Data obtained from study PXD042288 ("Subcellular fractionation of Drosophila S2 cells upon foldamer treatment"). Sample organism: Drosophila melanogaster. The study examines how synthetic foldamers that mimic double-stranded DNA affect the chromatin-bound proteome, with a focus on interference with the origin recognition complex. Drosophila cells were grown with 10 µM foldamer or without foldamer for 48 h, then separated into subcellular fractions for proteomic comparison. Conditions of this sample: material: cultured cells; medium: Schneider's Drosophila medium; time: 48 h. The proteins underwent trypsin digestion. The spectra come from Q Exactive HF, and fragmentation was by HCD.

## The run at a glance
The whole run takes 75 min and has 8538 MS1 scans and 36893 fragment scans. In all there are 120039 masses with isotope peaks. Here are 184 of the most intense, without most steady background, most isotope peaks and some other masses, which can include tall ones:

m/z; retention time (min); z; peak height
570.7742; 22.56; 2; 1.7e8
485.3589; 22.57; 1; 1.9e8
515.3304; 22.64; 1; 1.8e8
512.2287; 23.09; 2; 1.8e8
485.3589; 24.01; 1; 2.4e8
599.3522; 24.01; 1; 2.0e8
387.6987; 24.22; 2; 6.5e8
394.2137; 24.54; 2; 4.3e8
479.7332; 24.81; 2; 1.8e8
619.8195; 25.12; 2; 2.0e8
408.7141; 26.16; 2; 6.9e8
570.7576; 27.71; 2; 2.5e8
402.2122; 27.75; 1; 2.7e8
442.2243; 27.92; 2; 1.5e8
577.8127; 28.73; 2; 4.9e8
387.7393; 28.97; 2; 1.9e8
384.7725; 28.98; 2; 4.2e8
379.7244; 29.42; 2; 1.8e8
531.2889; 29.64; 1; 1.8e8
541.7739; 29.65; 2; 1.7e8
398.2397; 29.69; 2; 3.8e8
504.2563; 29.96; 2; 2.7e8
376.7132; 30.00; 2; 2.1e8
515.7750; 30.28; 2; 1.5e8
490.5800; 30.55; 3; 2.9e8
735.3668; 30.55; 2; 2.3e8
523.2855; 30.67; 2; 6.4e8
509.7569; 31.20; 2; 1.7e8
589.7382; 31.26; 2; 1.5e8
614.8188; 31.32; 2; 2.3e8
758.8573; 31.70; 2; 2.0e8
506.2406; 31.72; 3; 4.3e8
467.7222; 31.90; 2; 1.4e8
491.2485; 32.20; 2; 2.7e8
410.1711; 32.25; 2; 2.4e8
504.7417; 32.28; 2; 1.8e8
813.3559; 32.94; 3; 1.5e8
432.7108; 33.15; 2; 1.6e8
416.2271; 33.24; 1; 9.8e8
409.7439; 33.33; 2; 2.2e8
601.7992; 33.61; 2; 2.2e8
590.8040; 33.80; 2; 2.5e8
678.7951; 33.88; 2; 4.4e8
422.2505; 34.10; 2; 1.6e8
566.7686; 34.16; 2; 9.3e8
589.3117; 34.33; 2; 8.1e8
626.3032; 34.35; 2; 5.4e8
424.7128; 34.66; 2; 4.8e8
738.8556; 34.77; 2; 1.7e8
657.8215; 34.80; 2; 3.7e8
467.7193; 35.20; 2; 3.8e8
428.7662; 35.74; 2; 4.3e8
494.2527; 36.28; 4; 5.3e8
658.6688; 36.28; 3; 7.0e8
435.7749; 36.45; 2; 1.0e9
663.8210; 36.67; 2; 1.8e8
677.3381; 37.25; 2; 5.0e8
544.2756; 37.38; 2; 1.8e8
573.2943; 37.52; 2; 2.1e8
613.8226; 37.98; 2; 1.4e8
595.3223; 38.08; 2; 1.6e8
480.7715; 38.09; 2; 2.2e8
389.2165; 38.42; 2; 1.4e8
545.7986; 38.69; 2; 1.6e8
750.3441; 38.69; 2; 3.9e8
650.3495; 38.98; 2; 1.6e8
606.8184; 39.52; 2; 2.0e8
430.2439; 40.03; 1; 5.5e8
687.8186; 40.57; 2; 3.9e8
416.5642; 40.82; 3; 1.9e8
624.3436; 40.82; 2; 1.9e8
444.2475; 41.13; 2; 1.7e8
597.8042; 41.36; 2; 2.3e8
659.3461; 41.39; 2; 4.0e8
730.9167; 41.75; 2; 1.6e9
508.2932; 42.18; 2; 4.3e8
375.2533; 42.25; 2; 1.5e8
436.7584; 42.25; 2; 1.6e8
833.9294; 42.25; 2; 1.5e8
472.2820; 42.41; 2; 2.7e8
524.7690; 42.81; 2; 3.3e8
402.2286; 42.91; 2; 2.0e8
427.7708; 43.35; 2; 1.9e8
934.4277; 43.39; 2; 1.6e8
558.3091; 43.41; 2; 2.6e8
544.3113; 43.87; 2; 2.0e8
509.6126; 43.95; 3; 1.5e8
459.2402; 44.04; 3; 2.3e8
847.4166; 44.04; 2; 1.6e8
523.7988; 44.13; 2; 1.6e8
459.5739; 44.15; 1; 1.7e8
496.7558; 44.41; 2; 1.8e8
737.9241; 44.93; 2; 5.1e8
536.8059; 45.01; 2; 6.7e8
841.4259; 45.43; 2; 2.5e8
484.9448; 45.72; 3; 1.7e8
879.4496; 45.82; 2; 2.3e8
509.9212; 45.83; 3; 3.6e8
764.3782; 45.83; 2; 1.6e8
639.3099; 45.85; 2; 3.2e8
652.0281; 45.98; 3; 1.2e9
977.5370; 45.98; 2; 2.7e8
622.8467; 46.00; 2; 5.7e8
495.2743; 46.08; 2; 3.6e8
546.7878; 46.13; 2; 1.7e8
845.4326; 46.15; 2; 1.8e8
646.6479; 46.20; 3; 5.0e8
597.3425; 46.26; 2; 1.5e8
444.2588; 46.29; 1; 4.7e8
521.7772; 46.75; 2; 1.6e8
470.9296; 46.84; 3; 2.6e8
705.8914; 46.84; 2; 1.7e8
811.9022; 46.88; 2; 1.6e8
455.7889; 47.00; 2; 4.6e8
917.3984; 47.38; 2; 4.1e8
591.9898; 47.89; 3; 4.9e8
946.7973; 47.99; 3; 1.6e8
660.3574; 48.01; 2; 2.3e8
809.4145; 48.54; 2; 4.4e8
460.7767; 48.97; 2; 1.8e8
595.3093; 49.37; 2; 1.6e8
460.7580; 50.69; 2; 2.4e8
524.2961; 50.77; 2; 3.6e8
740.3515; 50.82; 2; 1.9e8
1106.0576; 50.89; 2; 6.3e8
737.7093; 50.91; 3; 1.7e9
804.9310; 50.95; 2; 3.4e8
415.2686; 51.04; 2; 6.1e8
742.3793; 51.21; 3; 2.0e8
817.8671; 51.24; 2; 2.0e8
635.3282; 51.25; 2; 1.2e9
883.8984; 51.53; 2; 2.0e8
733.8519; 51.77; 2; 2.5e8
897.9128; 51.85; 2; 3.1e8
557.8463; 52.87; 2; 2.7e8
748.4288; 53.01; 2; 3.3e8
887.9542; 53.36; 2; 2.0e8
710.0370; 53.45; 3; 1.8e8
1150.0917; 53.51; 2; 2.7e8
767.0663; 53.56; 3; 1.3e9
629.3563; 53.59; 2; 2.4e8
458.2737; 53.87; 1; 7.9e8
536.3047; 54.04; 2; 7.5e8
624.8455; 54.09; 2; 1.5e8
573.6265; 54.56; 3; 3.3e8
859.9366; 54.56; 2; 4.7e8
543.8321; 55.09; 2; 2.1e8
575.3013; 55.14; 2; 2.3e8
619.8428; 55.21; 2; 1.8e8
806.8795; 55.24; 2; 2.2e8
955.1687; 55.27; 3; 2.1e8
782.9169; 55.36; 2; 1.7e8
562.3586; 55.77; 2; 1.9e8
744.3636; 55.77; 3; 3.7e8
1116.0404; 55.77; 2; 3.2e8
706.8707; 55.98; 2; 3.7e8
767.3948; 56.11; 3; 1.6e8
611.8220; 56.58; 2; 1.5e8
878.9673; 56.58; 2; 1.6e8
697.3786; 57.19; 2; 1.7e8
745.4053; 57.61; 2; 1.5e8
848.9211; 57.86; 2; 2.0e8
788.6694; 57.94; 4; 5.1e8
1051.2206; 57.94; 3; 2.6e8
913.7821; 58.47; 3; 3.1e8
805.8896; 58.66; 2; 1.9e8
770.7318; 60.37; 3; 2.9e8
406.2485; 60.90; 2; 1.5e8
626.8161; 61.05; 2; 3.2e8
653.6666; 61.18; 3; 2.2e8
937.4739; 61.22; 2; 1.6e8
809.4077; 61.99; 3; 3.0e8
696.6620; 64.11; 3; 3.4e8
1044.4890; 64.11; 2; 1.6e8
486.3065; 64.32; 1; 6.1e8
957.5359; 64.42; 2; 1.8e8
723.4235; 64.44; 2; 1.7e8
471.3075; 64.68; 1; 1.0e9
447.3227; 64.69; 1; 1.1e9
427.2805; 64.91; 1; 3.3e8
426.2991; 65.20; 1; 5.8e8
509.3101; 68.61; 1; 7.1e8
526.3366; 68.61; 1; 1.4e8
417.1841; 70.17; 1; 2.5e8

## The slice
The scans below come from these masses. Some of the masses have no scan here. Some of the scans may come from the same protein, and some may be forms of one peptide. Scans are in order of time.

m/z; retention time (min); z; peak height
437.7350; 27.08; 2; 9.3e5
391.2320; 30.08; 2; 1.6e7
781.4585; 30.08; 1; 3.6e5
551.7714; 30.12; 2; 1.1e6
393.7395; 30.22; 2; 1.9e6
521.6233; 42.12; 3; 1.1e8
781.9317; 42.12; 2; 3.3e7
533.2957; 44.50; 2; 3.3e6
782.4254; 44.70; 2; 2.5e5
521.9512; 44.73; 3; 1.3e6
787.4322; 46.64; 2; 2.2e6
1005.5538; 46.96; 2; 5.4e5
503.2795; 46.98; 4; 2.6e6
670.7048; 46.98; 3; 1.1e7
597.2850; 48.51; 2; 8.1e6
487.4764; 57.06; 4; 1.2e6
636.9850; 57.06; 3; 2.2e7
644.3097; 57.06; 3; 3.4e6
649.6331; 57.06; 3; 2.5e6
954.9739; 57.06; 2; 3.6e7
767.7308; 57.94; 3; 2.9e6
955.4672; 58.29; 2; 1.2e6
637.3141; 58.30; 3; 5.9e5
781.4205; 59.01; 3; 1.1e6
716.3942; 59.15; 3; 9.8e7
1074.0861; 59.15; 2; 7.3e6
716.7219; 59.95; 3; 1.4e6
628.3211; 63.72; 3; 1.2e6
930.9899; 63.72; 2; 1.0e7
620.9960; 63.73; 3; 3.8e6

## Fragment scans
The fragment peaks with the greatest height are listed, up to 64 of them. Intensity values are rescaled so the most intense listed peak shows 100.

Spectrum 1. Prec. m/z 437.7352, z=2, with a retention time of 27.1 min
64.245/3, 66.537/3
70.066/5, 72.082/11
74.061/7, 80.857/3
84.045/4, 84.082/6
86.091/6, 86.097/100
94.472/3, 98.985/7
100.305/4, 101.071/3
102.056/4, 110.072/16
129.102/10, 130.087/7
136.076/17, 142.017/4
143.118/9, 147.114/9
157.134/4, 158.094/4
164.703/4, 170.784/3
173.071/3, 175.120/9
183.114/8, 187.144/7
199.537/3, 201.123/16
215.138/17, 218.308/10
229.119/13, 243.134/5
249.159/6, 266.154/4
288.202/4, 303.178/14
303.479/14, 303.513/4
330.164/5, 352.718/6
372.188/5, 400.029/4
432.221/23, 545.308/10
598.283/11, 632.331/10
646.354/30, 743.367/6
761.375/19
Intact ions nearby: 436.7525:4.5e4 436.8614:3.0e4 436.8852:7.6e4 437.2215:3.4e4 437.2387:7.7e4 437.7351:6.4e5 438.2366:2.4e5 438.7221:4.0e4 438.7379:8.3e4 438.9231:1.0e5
Shortlist:
1. LDTIEQR [very strong]
Protein: Dynactin subunit 2 (DCTN2-p50, Q7K2D2)
Fragment matches: Imm-T 74.061 | Imm-E-H2O 84.045 | Imm-L/I 86.097 | Imm-Q 101.071 | Imm-E 102.056 | y1-NH3 158.094 | y1 175.120 | internal TI-CO 187.144 | a2 201.123 | internal TI 215.138 | b2 229.119 | internal IE 243.134 | y2 303.178 | b3 330.164 | y6-H2O++ 372.188 | y3 432.221 | y4 545.308 | y5 646.354 | y6-H2O 743.367 | y6 761.375

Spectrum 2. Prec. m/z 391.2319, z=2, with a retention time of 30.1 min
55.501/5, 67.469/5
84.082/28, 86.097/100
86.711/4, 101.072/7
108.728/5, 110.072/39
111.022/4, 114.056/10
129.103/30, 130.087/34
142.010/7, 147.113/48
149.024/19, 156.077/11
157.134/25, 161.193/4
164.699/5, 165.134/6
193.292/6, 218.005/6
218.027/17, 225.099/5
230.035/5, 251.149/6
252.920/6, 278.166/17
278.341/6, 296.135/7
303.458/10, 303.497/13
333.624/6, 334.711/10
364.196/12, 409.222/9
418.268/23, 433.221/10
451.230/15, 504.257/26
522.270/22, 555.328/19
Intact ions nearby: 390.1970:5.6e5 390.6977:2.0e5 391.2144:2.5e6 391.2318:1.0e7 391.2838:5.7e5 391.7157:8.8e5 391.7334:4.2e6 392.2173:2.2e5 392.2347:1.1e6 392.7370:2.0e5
Shortlist:
1. [Acetyl]-ALHSAIK [very strong]
Protein: V-type proton ATPase subunit F 1 (Vha14-1, Q24583)
Fragment matches: Imm-K-NH3 84.082 | Imm-L/I 86.097 | Imm-H 110.072 | b1 114.056 | y1-H2O 129.103 | y1-NH3 130.087 | y1 147.113 | internal HS 225.099 | internal LH 251.149 | y5++ 278.166 | internal HSA 296.135 | y6++ 334.711 | b3 364.196 | internal LHSA 409.222 | y4 418.268 | b4-H2O 433.221 | b4 451.230 | b5-H2O 504.257 | b5 522.270 | y5 555.328

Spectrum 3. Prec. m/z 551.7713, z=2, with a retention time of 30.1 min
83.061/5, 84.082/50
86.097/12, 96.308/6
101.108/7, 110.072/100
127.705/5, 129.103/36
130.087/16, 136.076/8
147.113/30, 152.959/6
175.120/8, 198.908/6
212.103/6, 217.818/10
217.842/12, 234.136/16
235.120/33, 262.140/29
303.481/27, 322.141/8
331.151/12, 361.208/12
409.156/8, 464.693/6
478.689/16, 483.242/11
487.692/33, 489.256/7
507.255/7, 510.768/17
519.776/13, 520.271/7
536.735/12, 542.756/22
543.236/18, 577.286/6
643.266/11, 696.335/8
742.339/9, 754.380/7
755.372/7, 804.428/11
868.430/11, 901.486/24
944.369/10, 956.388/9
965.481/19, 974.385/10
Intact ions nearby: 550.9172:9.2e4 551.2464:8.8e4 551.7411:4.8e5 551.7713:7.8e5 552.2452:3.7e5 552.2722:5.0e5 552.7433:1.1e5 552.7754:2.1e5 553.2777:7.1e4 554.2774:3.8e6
Shortlist:
1. HPNFM[Oxidation]VVDK [very strong]
Protein: V-type proton ATPase subunit F 1 (Vha14-1, Q24583)
Fragment matches: Imm-K-NH3 84.082 | Imm-K 101.108 | Imm-H 110.072 | y1-H2O 129.103 | y1-NH3 130.087 | y1 147.113 | internal PN 212.103 | b2 235.120 | y2 262.140 | b5++ 322.141 | b3-H2O 331.151 | y3 361.208 | internal NFM[Oxidation] 409.156 | y8++ 483.242 | precursor-CH4SO++ 519.776 | b5 643.266 | b6 742.339 | y6 754.380 | y7-CH4SO 804.428 | y7 868.430 | y8-CH4SO 901.486 | y8 965.481

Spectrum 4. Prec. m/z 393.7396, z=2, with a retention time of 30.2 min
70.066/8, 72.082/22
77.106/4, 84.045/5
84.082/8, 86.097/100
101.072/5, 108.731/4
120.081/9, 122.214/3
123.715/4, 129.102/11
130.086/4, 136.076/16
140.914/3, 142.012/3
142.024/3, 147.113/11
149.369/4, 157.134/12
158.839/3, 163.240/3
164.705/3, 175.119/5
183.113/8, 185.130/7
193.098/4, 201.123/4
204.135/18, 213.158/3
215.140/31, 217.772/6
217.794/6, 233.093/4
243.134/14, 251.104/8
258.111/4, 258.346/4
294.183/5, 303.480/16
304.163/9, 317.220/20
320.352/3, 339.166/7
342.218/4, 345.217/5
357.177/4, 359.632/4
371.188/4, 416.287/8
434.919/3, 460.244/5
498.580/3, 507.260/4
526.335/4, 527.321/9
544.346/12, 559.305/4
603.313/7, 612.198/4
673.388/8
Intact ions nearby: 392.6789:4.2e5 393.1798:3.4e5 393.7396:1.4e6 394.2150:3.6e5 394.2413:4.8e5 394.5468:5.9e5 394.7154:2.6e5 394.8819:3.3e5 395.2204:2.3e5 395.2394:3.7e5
Shortlist:
1. LEQVLGK [very strong]
Protein: Dynactin subunit 2 (DCTN2-p50, Q7K2D2)
Fragment matches: Imm-V 72.082 | Imm-E-H2O 84.045 | Imm-K-NH3 84.082 | Imm-L/I 86.097 | Imm-Q 101.072 | y1-H2O 129.102 | y1-NH3 130.086 | y1 147.113 | y2 204.135 | internal VL 213.158 | a2 215.140 | b2 243.134 | internal EQ 258.111 | y3 317.220 | internal EQV-H2O 339.166 | internal EQV 357.177 | y4 416.287 | y5-NH3 527.321 | y5 544.346 | y6 673.388

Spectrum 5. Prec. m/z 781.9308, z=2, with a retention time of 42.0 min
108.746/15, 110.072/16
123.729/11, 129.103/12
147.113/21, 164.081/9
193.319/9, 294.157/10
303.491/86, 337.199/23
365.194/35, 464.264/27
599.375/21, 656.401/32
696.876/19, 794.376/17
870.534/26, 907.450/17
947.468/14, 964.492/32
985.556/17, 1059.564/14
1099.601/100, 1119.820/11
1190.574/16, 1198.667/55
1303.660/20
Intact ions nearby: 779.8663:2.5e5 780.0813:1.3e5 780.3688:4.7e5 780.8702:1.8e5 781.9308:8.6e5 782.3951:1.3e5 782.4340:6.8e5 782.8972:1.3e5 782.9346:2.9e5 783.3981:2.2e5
Shortlist:
1. AVGHVNDTLGPELIK [very strong]
Protein: Enolase (Eno, P15007)
Fragment matches: Imm-H 110.072 | y1-H2O 129.103 | y1 147.113 | internal VGH 294.157 | a4 337.199 | b4 365.194 | b5 464.264 | y5 599.375 | y6 656.401 | y13++ 696.876 | b8 794.376 | y8 870.534 | b9 907.450 | b10-NH3 947.468 | b10 964.492 | y9 985.556 | y10 1099.601 | b12 1190.574 | y11 1198.667 | b13 1303.660

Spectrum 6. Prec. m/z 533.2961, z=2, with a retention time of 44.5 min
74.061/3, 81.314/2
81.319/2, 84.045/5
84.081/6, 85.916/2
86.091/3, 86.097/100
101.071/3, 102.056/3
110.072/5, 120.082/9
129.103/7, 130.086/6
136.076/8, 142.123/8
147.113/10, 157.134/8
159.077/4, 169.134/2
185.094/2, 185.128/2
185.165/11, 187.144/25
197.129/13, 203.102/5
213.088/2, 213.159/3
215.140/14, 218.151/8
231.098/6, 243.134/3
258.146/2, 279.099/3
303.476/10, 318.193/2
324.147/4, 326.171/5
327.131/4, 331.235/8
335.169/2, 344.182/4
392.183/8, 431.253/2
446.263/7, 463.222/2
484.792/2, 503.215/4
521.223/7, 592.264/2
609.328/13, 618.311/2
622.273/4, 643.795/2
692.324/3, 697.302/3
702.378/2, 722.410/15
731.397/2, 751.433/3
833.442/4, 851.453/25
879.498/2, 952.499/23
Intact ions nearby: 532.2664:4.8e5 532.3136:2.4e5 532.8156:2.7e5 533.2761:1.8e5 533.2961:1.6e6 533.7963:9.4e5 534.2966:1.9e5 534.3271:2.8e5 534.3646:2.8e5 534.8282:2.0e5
Shortlist:
1. ITELYDIAK [very strong]
Protein: Dynactin subunit 2 (DCTN2-p50, Q7K2D2)
Fragment matches: Imm-T 74.061 | Imm-E-H2O 84.045 | Imm-K-NH3 84.081 | Imm-L/I 86.097 | Imm-E 102.056 | y1-H2O 129.103 | y1-NH3 130.086 | Imm-Y 136.076 | y1 147.113 | internal IA-CO 157.134 | internal IA 185.128 | a2 187.144 | b2-H2O 197.129 | internal TE-CO 203.102 | internal TE-H2O 213.088 | b2 215.140 | y2 218.151 | internal TE 231.098 | internal EL 243.134 | internal YD 279.099 | b3-H2O 326.171 | y3 331.235 | b3 344.182 | internal LYD 392.183 | y4 446.263 | internal YDIA 463.222 | internal ELYD 521.223 | y5 609.328 | y6 722.410 | y7-H2O 833.442 | y7 851.453 | y8 952.499

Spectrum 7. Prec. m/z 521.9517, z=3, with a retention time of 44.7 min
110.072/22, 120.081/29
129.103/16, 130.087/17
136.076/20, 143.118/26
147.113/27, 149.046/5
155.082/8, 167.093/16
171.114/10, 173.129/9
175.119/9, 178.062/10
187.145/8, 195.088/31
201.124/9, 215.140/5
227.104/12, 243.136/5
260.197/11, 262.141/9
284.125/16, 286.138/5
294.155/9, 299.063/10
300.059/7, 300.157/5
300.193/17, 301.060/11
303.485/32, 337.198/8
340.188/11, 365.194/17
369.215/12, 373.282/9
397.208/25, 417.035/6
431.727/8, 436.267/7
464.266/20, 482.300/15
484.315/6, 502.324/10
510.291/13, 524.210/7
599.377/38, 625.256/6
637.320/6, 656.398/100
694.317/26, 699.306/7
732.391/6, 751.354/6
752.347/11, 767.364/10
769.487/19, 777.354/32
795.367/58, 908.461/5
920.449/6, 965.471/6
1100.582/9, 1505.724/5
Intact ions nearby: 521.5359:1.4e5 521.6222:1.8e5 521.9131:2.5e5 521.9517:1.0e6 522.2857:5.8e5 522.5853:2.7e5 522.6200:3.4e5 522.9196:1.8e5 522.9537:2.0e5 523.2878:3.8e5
Relative to scan 5, this peptide measures about 0.99 Da heavier. Shared peaks include that scan's b4, b5, y1, y5 and y6. Moved by the same mass: scan 5's b8 to 795.367, b10 to 965.471, y10 to 1100.582.
Shortlist:
1. AVGHVN[Deamidated]DTLGPELIK [strong]
Protein: Enolase (Eno, P15007)
Fragment matches: Imm-H 110.072 | y1-H2O 129.103 | y1-NH3 130.087 | a2 143.118 | y1 147.113 | internal GP 155.082 | internal GH-CO 167.093 | b2 171.114 | y3++ 187.145 | internal GH 195.088 | internal TL 215.140 | internal PE 227.104 | internal EL 243.136 | y2 260.197 | internal GPE 284.125 | internal VGH 294.155 | y5++ 300.193 | a4 337.198 | internal PEL 340.188 | b4 365.194 | internal TLGP 369.215 | y3 373.282 | internal LGPE 397.208 | a5 436.267 | b5 464.266 | y4-H2O 484.315 | y4 502.324 | y5 599.377 | y6 656.398 | b7 694.317 | y7 769.487 | b8-H2O 777.354 | b8 795.367 | b9 908.461 | b10 965.471 | y10 1100.582

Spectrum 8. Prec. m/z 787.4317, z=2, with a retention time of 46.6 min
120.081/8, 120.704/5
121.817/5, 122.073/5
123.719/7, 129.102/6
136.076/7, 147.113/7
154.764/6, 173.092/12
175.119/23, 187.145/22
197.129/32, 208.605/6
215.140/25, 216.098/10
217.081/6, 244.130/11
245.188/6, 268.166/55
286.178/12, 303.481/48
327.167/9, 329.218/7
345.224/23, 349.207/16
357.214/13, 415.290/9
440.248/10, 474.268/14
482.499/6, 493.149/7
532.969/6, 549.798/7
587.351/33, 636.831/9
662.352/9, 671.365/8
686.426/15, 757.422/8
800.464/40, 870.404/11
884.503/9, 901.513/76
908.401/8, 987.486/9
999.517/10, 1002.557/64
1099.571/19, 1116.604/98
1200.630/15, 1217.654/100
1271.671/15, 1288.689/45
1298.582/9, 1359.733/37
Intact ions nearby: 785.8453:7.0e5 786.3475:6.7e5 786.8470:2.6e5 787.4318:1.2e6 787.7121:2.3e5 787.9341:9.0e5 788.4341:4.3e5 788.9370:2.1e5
Shortlist:
1. LTAATNTTNVLEAVR [very strong]
Protein: Dynactin subunit 2 (DCTN2-p50, Q7K2D2)
Fragment matches: internal TA 173.092 | y1 175.119 | a2 187.145 | b2-H2O 197.129 | b2 215.140 | internal TN 216.098 | internal TAA 244.130 | b3-H2O 268.166 | b3 286.178 | a4 329.218 | y3 345.224 | b4 357.214 | b5-H2O 440.248 | y4 474.268 | y10-H2O++ 549.798 | y5 587.351 | y13-H2O++ 671.365 | y6 686.426 | y7 800.464 | y8 901.513 | y9 1002.557 | y10-NH3 1099.571 | y10 1116.604 | y11-NH3 1200.630 | y11 1217.654 | y12-NH3 1271.671 | y12 1288.689 | y13 1359.733

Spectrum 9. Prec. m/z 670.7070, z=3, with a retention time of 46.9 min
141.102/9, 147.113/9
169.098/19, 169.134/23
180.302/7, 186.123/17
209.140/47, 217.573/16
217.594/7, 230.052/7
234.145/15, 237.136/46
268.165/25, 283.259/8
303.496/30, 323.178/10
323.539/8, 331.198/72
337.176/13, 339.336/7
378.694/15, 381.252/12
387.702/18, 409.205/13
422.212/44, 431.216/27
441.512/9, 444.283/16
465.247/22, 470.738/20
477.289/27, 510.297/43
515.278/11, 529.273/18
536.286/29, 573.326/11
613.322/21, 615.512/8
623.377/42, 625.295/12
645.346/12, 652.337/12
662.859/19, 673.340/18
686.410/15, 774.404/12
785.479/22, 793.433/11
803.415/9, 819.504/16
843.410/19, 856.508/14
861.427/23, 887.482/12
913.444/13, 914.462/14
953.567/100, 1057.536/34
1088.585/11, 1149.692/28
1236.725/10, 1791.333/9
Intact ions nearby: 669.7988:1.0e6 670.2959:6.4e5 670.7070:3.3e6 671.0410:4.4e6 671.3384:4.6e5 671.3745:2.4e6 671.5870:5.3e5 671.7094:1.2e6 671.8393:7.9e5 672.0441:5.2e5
Shortlist:
1. HVIDAHTSPVPAVLEIPSK [very strong]
Protein: V-type proton ATPase subunit F 1 (Vha14-1, Q24583)
Fragment matches: internal PA-CO 141.102 | y1 147.113 | internal PA 169.098 | a2 209.140 | y2 234.145 | b2 237.136 | internal VPA 268.165 | y3 331.198 | b6++ 337.176 | b7-H2O++ 378.694 | internal PAVL 381.252 | b7++ 387.702 | b8-H2O++ 422.212 | b8++ 431.216 | y4 444.283 | b4 465.247 | b9-H2O++ 470.738 | y9++ 477.289 | internal PAVLE 510.297 | b10++ 529.273 | b5 536.286 | y5 573.326 | b12++ 613.322 | internal PAVLEI 623.377 | a6 645.346 | b13++ 662.859 | b6 673.340 | y6 686.410 | y7 785.479 | b8-H2O 843.410 | y8 856.508 | b8 861.427 | y9 953.567 | b10 1057.536 | y11 1149.692 | y12 1236.725

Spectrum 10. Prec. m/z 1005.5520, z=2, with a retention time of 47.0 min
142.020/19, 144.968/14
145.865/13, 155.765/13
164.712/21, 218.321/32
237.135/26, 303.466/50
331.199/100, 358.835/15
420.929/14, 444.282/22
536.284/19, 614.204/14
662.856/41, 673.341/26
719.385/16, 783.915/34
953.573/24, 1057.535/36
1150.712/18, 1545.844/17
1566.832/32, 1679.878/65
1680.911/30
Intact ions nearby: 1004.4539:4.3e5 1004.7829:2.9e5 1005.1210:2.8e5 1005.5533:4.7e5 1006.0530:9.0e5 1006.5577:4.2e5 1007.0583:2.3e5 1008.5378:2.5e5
The same neutral mass as scan 9, in a different charge state and at about the same time. Shared peaks include that scan's b2, b5, b6, b10, b13++, y3, y4 and y9.
Shortlist:
1. HVIDAHTSPVPAVLEIPSK [very strong]
Protein: V-type proton ATPase subunit F 1 (Vha14-1, Q24583)
Fragment matches: b2 237.135 | y3 331.199 | y4 444.282 | b5 536.284 | b13++ 662.856 | b6 673.341 | b14++ 719.385 | b15++ 783.915 | y9 953.573 | b10 1057.535 | y15 1545.844 | b15 1566.832

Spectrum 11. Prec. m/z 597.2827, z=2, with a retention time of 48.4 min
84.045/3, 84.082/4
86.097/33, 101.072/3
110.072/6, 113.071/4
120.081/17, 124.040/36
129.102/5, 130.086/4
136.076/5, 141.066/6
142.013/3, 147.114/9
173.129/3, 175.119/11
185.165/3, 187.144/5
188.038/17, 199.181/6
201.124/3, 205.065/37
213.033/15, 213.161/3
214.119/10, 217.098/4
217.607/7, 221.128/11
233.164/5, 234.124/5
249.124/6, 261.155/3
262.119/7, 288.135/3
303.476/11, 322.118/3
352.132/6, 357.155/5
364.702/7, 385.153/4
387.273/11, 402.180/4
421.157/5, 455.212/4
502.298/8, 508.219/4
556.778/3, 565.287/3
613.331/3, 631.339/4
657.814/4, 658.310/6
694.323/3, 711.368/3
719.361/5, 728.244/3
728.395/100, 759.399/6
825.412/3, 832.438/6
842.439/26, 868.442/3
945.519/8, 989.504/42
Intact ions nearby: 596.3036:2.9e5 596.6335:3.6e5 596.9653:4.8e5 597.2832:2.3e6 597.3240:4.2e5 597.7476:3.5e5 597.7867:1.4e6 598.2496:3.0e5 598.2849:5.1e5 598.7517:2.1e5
Shortlist:
1. GM[Oxidation]FNPEDLVR [very strong]
Protein: V-type proton ATPase subunit F 1 (Vha14-1, Q24583)
Fragment matches: Imm-E-H2O 84.045 | Imm-L/I 86.097 | Imm-F 120.081 | b2-CH4SO 141.066 | y1 175.119 | internal LV-CO 185.165 | b2 205.065 | internal LV 213.161 | internal FN-CO 234.124 | internal FN 262.119 | b3-CH4SO 288.135 | b3 352.132 | y6++ 364.702 | y3 387.273 | b4-CH4SO 402.180 | internal PEDL 455.212 | y4 502.298 | precursor-CH4SO++ 565.287 | y5-H2O 613.331 | y5 631.339 | y6-NH3 711.368 | y6 728.395 | y7-NH3 825.412 | y7 842.439 | y8 989.504

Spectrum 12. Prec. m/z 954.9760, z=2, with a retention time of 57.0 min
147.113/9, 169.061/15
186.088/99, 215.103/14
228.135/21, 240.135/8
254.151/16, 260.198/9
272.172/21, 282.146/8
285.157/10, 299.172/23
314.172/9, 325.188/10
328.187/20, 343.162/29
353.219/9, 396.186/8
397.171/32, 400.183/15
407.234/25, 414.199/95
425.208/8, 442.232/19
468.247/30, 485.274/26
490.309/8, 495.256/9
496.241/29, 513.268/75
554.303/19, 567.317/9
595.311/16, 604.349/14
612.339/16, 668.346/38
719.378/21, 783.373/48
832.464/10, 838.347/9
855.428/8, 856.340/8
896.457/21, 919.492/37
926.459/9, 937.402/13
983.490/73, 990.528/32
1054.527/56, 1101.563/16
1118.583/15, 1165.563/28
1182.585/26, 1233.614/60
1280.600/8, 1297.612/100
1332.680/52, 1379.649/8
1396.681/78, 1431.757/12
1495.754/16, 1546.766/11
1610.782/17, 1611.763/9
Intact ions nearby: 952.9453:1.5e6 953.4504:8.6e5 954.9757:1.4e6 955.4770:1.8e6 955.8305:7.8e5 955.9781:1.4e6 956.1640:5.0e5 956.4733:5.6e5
Shortlist:
1. ANLDVVDQASIDNFM[Oxidation]IK [very strong]
Protein: Enolase (Eno, P15007)
Fragment matches: y1 147.113 | b2-NH3 169.061 | b2 186.088 | internal DV 215.103 | internal NL 228.135 | y2 260.198 | b3-NH3 282.146 | b3 299.172 | internal DVV 314.172 | internal LDV 328.187 | internal NLD 343.162 | b4-H2O 396.186 | b4-NH3 397.171 | y3 407.234 | b4 414.199 | internal NLDV 442.232 | a5 485.274 | b5-H2O 495.256 | b5-NH3 496.241 | b5 513.268 | y4 554.303 | b6-NH3 595.311 | y5-CH4SO 604.349 | b6 612.339 | y5 668.346 | y6-CH4SO 719.378 | y6 783.373 | y7-CH4SO 832.464 | b8 855.428 | y7 896.457 | y8-CH4SO 919.492 | b9 926.459 | y8 983.490 | y9-CH4SO 990.528 | y9 1054.527 | y10-CH4SO 1118.583 | y10-NH3 1165.563 | y10 1182.585 | y11-CH4SO 1233.614 | y11 1297.612 | y12-CH4SO 1332.680 | y12-NH3 1379.649 | y12 1396.681 | y13-CH4SO 1431.757 | y13 1495.754 | y14 1610.782

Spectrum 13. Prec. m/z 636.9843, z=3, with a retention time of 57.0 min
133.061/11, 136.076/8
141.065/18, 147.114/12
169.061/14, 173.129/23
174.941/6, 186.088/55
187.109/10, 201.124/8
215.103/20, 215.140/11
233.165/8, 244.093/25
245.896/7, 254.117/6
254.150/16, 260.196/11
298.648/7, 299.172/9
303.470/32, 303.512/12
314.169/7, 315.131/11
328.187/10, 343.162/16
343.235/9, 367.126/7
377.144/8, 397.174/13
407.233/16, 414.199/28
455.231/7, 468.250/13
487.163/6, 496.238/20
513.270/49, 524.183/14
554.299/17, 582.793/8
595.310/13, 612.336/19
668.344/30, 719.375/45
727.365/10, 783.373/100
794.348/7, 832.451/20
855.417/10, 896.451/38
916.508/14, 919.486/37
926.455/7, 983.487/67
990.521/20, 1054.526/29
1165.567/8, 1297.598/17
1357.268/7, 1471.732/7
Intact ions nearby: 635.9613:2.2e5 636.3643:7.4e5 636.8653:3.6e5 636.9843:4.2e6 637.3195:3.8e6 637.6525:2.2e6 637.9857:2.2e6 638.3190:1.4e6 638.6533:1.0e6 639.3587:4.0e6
The same neutral mass as scan 12, in a different charge state and at about the same time. Recurring here: that scan's y3, y4, y5, y6, y7, y8, y9 and y11.
Shortlist:
1. ANLDVVDQASIDNFM[Oxidation]IK [very strong]
Protein: Enolase (Eno, P15007)
Fragment matches: y1 147.114 | b2-NH3 169.061 | internal SI-CO 173.129 | b2 186.088 | internal DV-CO 187.109 | internal SI 201.124 | internal DV 215.103 | internal DQ 244.093 | y2 260.196 | b3 299.172 | internal DVV 314.169 | internal DQA 315.131 | internal LDV 328.187 | internal NLD 343.162 | y3-CH4SO 343.235 | internal DNF 377.144 | b4-NH3 397.174 | y3 407.233 | b4 414.199 | b5-NH3 496.238 | b5 513.270 | internal DNFM[Oxidation] 524.183 | y4 554.299 | y10-H2O++ 582.793 | b6-NH3 595.310 | b6 612.336 | y5 668.344 | y6-CH4SO 719.375 | b7 727.365 | y6 783.373 | b8 855.417 | y7 896.451 | y8-CH4SO 919.486 | b9 926.455 | y8 983.487 | y9-CH4SO 990.521 | y9 1054.526 | y10-NH3 1165.567 | y11 1297.598

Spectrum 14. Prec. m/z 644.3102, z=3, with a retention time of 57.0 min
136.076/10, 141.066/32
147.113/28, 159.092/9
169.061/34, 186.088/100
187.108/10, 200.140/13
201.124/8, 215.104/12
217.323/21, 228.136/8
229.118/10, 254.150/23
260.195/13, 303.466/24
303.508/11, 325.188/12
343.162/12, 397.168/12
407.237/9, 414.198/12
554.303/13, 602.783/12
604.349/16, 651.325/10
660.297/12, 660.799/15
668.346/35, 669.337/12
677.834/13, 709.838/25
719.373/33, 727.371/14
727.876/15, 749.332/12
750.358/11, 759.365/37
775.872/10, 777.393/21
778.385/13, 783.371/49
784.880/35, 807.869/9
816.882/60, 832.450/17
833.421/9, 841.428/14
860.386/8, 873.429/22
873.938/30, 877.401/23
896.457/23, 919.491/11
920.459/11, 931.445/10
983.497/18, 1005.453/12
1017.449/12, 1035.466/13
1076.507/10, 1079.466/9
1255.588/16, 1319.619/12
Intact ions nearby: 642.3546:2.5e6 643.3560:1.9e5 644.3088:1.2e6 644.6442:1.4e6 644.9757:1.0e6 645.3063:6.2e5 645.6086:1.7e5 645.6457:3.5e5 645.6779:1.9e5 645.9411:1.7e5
Compared with scan 12, this peptide measures about 21.97 Da heavier. Recurring here: that scan's y1, y2, y3, y4, y5, y6, y7 and y8. Moved by the same mass: scan 12's b8 to 877.401.
Shortlist:
1. ANLDVVDQASIDNFM[Oxidation]IK with a sodium ion in place of a proton (+21.982 Da); the site is not settled [strong]
Protein: Enolase (Eno, P15007)
Fragment matches: y1 147.113 | b2-NH3 169.061 | b2 186.088 | internal DV-CO 187.108 | internal NL-CO 200.140 | internal SI 201.124 | internal DV 215.104 | internal NL 228.136 | internal LD 229.118 | y2 260.195 | internal NLD 343.162 | b4-NH3 397.168 | y3 407.237 | b4 414.198 | y4 554.303 | y5-CH4SO 604.349 | y5-NH3 651.325 | y11++ 660.297 | y11++ isotope 660.799 | y5 668.346 | y12-CH4SO++ 677.834 | y12++ 709.838 | y6-CH4SO 719.373 | y13-CH4SO++ 727.371 | y13-CH4SO++ isotope 727.876 | b7 749.332 | y13-H2O++ 750.358 | y13++ 759.365 | y6 783.371 | y14-CH4SO++ 784.880 | y14-H2O++ 807.869 | y14++ 816.882 | y15-CH4SO++ 841.428 | b8-NH3 860.386 | y15++ 873.429 | y15++ isotope 873.938 | b8 877.401 | y7 896.457 | y8-CH4SO 919.491 | y8 983.497 | b10-H2O 1017.449 | b10 1035.466 | y11-CH4SO 1255.588

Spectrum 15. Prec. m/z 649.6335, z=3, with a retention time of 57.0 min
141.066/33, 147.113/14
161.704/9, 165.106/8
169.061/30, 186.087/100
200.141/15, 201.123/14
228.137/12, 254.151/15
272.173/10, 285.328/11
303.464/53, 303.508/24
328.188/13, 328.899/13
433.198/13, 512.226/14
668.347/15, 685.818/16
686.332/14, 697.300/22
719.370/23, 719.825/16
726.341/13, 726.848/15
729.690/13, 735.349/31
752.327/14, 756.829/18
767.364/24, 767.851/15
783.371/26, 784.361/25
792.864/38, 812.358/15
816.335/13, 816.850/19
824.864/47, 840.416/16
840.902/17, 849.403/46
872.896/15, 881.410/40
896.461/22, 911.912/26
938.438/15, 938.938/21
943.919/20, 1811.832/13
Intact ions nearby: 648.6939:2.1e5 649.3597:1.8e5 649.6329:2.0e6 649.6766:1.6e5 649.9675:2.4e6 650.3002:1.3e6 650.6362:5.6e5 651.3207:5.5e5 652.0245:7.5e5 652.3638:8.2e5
Against scan 12, this peptide measures about 37.94 Da heavier. Recurring here: that scan's b2, y1, y5, y6 and y7.
Shortlist:
1. ANLDVVDQASIDNFM[Oxidation]IK plus a calcium ion in place of two protons (+37.947 Da), site not determined [strong]
Protein: Enolase (Eno, P15007)
Fragment matches: y1 147.113 | b2-NH3 169.061 | b2 186.087 | internal LDV 328.188 | y5 668.347 | y13++ 767.364 | y6 783.371 | y14-CH4SO++ 792.864 | y14-NH3++ 816.335 | y14++ 824.864 | y15-NH3++ 872.896 | y15++ 881.410 | y7 896.461 | y16++ 938.438 | y16++ isotope 938.938

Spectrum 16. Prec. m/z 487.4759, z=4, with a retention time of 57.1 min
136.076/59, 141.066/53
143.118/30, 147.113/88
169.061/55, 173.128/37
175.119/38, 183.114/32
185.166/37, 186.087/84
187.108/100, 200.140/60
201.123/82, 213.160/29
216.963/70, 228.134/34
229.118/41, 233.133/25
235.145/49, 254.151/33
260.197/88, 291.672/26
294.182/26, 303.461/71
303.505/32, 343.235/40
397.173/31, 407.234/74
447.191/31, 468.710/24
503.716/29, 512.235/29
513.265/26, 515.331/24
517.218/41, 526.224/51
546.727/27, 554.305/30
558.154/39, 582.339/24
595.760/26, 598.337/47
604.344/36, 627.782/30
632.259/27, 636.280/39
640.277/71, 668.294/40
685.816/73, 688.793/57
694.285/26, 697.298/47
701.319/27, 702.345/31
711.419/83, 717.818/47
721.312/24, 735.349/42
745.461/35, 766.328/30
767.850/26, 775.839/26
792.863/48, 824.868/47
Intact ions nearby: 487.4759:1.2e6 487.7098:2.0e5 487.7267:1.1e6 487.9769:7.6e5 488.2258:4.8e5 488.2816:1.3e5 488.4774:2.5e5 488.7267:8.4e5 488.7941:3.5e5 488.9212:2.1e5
Same neutral mass as scan 15, in a different charge state and at about the same time. Recurring here: scan 15's b2, y1 and y14++.
Shortlist:
1. ANLDVVDQASIDNFM[Oxidation]IK + a calcium ion in place of two protons (+37.947 Da) (site open) [strong]
Protein: Enolase (Eno, P15007)
Fragment matches: y1 147.113 | b2-NH3 169.061 | b2 186.087 | y2 260.197 | y3-CH4SO 343.235 | b4-NH3 397.173 | y3 407.234 | b5 513.265 | y4 554.305 | y5-CH4SO 604.344 | y11++ 668.294 | y12-CH4SO++ 685.816 | y12++ 717.818 | y14-CH4SO++ 792.863 | y14++ 824.868

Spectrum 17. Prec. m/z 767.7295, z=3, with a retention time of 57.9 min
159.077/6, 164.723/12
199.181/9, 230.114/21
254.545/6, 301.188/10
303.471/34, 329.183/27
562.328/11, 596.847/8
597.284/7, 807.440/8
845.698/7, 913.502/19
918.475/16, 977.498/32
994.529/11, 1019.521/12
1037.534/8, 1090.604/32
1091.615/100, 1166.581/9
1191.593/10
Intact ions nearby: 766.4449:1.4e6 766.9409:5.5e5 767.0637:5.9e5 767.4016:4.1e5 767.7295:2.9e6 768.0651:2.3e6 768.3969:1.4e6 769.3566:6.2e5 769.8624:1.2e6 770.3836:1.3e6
Shortlist:
1. ELLHSVQETFAQNLETINSK [strong]
Protein: Dynactin subunit 2 (DCTN2-p50, Q7K2D2)
Fragment matches: internal TIN 329.183 | y5 562.328 | b7 807.440 | y8 918.475 | b17++ 977.498 | b9-H2O 1019.521 | b9 1037.534 | b10-H2O 1166.581

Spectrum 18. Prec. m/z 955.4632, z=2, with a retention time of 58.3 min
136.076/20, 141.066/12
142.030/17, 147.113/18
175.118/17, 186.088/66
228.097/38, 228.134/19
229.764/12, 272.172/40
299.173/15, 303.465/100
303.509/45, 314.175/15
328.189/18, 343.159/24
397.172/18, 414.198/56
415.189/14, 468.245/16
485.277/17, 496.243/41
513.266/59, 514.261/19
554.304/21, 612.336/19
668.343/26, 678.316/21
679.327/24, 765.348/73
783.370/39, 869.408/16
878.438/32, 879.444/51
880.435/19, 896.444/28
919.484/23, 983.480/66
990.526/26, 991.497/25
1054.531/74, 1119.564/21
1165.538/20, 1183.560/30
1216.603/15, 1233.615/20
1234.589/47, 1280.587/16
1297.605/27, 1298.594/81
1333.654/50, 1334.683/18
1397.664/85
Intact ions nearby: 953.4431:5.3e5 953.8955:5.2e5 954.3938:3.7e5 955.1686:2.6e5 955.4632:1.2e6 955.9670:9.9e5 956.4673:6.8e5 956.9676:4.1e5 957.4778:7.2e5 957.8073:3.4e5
Against scan 12, the neutral mass is about 0.97 Da heavier. Shared peaks include scan 12's b6, y1, y4, y5, y6, y7, y8 and y9. Shifted by that mass: scan 12's y10 to 1183.560, y11 to 1298.594, y12 to 1397.664.
Shortlist:
1. ANLDVVDQ[Deamidated]ASIDNFM[Oxidation]IK [very strong]
Protein: Enolase (Eno, P15007)
Fragment matches: y1 147.113 | b2 186.088 | internal NL 228.134 | b3 299.173 | internal LDV 328.189 | internal NLD 343.159 | b4-NH3 397.172 | b4 414.198 | b5-NH3 496.243 | b5 513.266 | y4 554.304 | b6 612.336 | y5 668.343 | y6 783.370 | y7-H2O 878.438 | y7 896.444 | y8-CH4SO 919.484 | y8 983.480 | y9-CH4SO 990.526 | y9 1054.531 | y10-CH4SO 1119.564 | y10 1183.560 | y11-CH4SO 1234.589 | y11-H2O 1280.587 | y11 1298.594 | y12 1397.664

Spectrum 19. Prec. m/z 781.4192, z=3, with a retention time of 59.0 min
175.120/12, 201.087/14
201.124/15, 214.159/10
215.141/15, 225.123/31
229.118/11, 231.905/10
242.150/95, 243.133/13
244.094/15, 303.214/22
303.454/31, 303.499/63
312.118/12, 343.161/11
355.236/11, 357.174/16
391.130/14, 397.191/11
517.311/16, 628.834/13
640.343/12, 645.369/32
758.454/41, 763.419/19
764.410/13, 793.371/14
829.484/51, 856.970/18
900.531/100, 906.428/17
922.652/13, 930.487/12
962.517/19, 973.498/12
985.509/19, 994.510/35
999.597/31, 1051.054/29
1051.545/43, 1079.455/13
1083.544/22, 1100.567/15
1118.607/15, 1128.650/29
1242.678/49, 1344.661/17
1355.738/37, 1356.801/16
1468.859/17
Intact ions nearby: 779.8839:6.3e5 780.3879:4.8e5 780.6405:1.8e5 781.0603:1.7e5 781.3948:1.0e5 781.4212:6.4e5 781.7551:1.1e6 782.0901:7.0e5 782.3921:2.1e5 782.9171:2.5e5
Shortlist:
1. LQIEM[Oxidation]NELLNEVAALQVDRK [very strong]
Protein: Dynactin subunit 2 (DCTN2-p50, Q7K2D2)
Fragment matches: internal EV-CO 201.124 | a2 214.159 | internal IE-CO 215.141 | b2-NH3 225.123 | internal EV 229.118 | b2 242.150 | internal IE 243.133 | internal NE 244.094 | y2 303.214 | internal NEV 343.161 | b3 355.236 | internal EM[Oxidation]N 391.130 | y4 517.311 | y5 645.369 | y6 758.454 | y7 829.484 | y8 900.531 | y17-CH4SO++ 962.517 | y17-H2O++ 985.509 | y17++ 994.510 | y9 999.597 | y18++ 1051.054 | b9-NH3 1083.544 | b9 1100.567 | y10 1128.650 | y11 1242.678 | y13 1468.859

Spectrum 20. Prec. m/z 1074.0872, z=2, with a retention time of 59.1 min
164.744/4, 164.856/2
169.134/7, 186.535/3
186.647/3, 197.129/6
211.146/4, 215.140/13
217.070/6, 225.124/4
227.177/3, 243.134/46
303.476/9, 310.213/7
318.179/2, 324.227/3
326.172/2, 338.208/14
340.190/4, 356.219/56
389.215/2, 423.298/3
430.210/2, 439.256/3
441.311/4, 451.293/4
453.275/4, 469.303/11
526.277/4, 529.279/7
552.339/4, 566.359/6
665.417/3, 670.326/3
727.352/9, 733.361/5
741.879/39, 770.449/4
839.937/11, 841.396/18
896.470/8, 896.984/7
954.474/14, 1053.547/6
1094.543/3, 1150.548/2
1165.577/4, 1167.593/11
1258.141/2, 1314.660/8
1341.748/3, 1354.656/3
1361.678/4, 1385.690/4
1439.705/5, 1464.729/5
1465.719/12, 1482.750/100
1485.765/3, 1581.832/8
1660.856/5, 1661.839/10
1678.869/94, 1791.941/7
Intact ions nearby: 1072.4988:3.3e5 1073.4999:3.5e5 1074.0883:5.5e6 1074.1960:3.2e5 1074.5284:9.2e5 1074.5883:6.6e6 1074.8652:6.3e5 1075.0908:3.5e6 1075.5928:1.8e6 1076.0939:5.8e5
Shortlist:
1. EIILPVPAFNVINGGSHAGNK [very strong]
Protein: Enolase (Eno, P15007)
Fragment matches: internal PV-CO 169.134 | internal PV 197.129 | internal LP 211.146 | a2 215.140 | b2-H2O 225.124 | internal II 227.177 | b2 243.134 | internal LPV 310.213 | y3 318.179 | internal ILP 324.227 | b3-H2O 338.208 | b3 356.219 | y4 389.215 | internal ILPV 423.298 | internal PAFN 430.210 | a4 441.311 | b4-H2O 451.293 | b4 469.303 | y5 526.277 | internal PAFNV 529.279 | b5 566.359 | b6 665.417 | y7 670.326 | y8 727.352 | y15-NH3++ 733.361 | y15++ 741.879 | y17++ 839.937 | y9 841.396 | y18++ 896.470 | y10 954.474 | y11 1053.547 | y12-NH3 1150.548 | y12 1167.593 | y13 1314.660 | y14 1385.690 | y15-H2O 1464.729 | y15-NH3 1465.719 | y15 1482.750 | y16 1581.832 | y17-H2O 1660.856 | y17-NH3 1661.839 | y17 1678.869 | y18 1791.941

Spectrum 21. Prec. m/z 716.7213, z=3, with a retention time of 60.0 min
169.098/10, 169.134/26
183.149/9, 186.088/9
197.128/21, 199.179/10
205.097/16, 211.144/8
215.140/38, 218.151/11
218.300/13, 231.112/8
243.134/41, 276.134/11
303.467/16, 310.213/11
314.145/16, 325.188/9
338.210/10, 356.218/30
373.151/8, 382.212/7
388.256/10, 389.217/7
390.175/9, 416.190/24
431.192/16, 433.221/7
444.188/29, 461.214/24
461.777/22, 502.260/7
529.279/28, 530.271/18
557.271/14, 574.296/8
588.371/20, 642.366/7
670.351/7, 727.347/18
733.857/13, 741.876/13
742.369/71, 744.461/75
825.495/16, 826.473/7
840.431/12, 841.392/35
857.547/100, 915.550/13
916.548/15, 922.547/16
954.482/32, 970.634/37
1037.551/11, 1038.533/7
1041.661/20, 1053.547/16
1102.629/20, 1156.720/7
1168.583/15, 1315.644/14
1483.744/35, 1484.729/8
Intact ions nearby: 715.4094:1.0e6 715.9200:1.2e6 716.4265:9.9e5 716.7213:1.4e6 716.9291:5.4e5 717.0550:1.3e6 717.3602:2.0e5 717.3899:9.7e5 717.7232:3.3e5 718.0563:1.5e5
Against scan 20, this peptide measures about 0.98 Da heavier. The peaks in common include that scan's b2, b3, y4, y8, y9, y10 and y11. Shifted by that mass, divided by the ion's charge: that scan's y12 to 1168.583, y13 to 1315.644, y15 to 1483.744, y15++ to 742.369, y17++ to 840.431.
Shortlist:
1. EIILPVPAFN[Deamidated]VINGGSHAGNK [very strong]
Protein: Enolase (Eno, P15007)
Fragment matches: a2 215.140 | b2 243.134 | internal LPV 310.213 | b3-H2O 338.210 | b3 356.218 | y4 389.217 | internal PAFN[Deamidated] 431.192 | y8 727.347 | y15-NH3++ 733.857 | y15++ 742.369 | b7-H2O 744.461 | y17++ 840.431 | y9 841.392 | y10 954.482 | y11 1053.547 | y12 1168.583 | y13 1315.644 | y15 1483.744

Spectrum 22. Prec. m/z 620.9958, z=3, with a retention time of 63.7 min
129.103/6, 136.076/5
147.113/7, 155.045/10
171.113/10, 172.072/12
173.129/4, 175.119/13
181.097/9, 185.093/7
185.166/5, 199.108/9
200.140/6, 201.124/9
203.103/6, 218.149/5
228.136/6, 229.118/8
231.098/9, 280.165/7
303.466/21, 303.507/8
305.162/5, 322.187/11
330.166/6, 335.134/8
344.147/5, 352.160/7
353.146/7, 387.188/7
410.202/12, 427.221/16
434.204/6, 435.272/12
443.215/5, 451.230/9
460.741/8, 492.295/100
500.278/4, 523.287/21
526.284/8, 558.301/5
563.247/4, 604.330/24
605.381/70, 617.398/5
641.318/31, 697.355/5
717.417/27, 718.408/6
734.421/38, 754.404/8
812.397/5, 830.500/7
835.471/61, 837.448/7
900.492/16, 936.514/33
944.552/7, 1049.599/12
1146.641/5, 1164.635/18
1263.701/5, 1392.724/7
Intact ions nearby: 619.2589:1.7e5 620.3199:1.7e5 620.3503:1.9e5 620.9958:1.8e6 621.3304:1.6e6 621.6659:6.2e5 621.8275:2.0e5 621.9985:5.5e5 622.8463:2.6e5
Shortlist:
1. GNPTVEVDLTTELGLFR [very strong]
Protein: Enolase (Eno, P15007)
Fragment matches: b2-NH3 155.045 | internal LG 171.113 | b2 172.072 | internal TV-CO 173.129 | y1 175.119 | internal PT-H2O 181.097 | internal TT-H2O 185.093 | internal PT 199.108 | internal TV 201.124 | internal TT 203.103 | internal VE 229.118 | internal TE 231.098 | y2-NH3 305.162 | y2 322.187 | internal TVE 330.166 | internal EVD 344.147 | b4-H2O 352.160 | b4-NH3 353.146 | internal PTVE 427.221 | y3 435.272 | internal VEVD 443.215 | b5-H2O 451.230 | y4 492.295 | y5 605.381 | internal PTVEVD 641.318 | b7 697.355 | y6 734.421 | y7 835.471 | y8 936.514 | y9 1049.599 | y10 1164.635 | y11 1263.701 | y12 1392.724

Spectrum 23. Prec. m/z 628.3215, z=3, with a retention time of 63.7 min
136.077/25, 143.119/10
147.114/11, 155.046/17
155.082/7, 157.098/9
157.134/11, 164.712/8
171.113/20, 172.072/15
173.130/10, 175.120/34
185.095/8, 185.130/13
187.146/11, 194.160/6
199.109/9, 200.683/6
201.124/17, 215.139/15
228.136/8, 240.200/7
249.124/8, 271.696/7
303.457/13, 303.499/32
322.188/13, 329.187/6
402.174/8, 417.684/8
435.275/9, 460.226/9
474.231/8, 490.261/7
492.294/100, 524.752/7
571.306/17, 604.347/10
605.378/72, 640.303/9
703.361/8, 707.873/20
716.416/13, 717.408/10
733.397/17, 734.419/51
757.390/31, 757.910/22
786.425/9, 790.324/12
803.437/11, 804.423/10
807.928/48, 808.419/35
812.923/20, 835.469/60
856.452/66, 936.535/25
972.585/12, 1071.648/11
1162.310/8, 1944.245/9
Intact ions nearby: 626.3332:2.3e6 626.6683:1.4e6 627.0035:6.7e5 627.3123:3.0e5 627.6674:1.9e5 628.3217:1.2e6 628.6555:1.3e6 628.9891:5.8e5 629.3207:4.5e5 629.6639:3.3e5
Relative to scan 22, this peptide measures about 21.98 Da heavier. Recurring here: scan 22's b2, y1, y2, y3, y4, y5, y6 and y7.
Shortlist:
1. GNPTVEVDLTTELGLFR, carrying a sodium ion in place of a proton (+21.982 Da) at an undetermined site [strong]
Protein: Enolase (Eno, P15007)
Fragment matches: internal LG-CO 143.119 | b2-NH3 155.046 | internal LG 171.113 | b2 172.072 | internal TV-CO 173.130 | y1 175.120 | internal LT-CO 187.146 | internal PT 199.109 | internal TV 201.124 | internal LT 215.139 | y2 322.188 | y3 435.275 | y4 492.294 | y15+++ 571.306 | y5 605.378 | y12++ 707.873 | y6-H2O 716.416 | y6 734.419 | y13++ 757.390 | y14++ 807.928 | y7 835.469 | y15++ 856.452

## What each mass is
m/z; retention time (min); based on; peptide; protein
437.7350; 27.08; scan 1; LDTIEQR; DCTN2-p50
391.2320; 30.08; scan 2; [Acetyl]-ALHSAIK; Vha14-1
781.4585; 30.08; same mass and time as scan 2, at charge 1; [Acetyl]-ALHSAIK; Vha14-1
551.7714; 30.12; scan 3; HPNFM[Oxidation]VVDK; Vha14-1
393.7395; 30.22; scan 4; LEQVLGK; DCTN2-p50
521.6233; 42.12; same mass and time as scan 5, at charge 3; AVGHVNDTLGPELIK; Eno
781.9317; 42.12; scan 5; AVGHVNDTLGPELIK; Eno
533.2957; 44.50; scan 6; ITELYDIAK; DCTN2-p50
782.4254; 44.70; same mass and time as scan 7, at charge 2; AVGHVN[Deamidated]DTLGPELIK; Eno
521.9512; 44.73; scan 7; AVGHVN[Deamidated]DTLGPELIK; Eno
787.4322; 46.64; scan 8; LTAATNTTNVLEAVR; DCTN2-p50
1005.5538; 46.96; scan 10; HVIDAHTSPVPAVLEIPSK; Vha14-1
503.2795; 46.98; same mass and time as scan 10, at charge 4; HVIDAHTSPVPAVLEIPSK; Vha14-1
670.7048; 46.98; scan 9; HVIDAHTSPVPAVLEIPSK; Vha14-1
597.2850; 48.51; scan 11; GM[Oxidation]FNPEDLVR; Vha14-1
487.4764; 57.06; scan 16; ANLDVVDQASIDNFM[Oxidation]IK plus a calcium ion in place of two protons (+37.947 Da), site not determined; Eno
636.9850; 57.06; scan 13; ANLDVVDQASIDNFM[Oxidation]IK; Eno
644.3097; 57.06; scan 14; ANLDVVDQASIDNFM[Oxidation]IK + a sodium ion in place of a proton (+21.982 Da) (site open); Eno
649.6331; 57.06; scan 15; ANLDVVDQASIDNFM[Oxidation]IK, carrying a calcium ion in place of two protons (+37.947 Da) at an undetermined site; Eno
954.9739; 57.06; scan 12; ANLDVVDQASIDNFM[Oxidation]IK; Eno
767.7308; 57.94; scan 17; ELLHSVQETFAQNLETINSK; DCTN2-p50
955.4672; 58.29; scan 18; ANLDVVDQ[Deamidated]ASIDNFM[Oxidation]IK; Eno
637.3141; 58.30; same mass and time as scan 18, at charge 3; ANLDVVDQ[Deamidated]ASIDNFM[Oxidation]IK; Eno
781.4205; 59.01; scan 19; LQIEM[Oxidation]NELLNEVAALQVDRK; DCTN2-p50
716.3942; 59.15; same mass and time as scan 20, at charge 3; EIILPVPAFNVINGGSHAGNK; Eno
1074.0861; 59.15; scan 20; EIILPVPAFNVINGGSHAGNK; Eno
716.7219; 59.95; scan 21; EIILPVPAFN[Deamidated]VINGGSHAGNK; Eno
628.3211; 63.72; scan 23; GNPTVEVDLTTELGLFR with a sodium ion in place of a proton (+21.982 Da) (unlocalised); Eno
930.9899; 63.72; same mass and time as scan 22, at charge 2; GNPTVEVDLTTELGLFR; Eno
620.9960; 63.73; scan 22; GNPTVEVDLTTELGLFR; Eno

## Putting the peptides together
- Scans 1, 4, 6, 8, 17 and 19: 6 peptides of Dynactin subunit 2 (DCTN2-p50, Q7K2D2). These scans cover residues 106-125, 153-159, 224-238, 252-258, 286-294 and 346-365 of its 380 residues.
- Scans 2, 3, 9, 10 and 11: 4 peptides of V-type proton ATPase subunit F 1 (Vha14-1, Q24583). These scans cover residues 2-8, 37-45, 80-98 and 115-124 of its 124 residues.
- Scans 5, 7, 12, 13, 14, 15, 16, 18, 20, 21, 22 and 23: 4 peptides of Enolase (Eno, P15007). These scans cover residues 83-99, 132-163 and 209-229 of its 500 residues.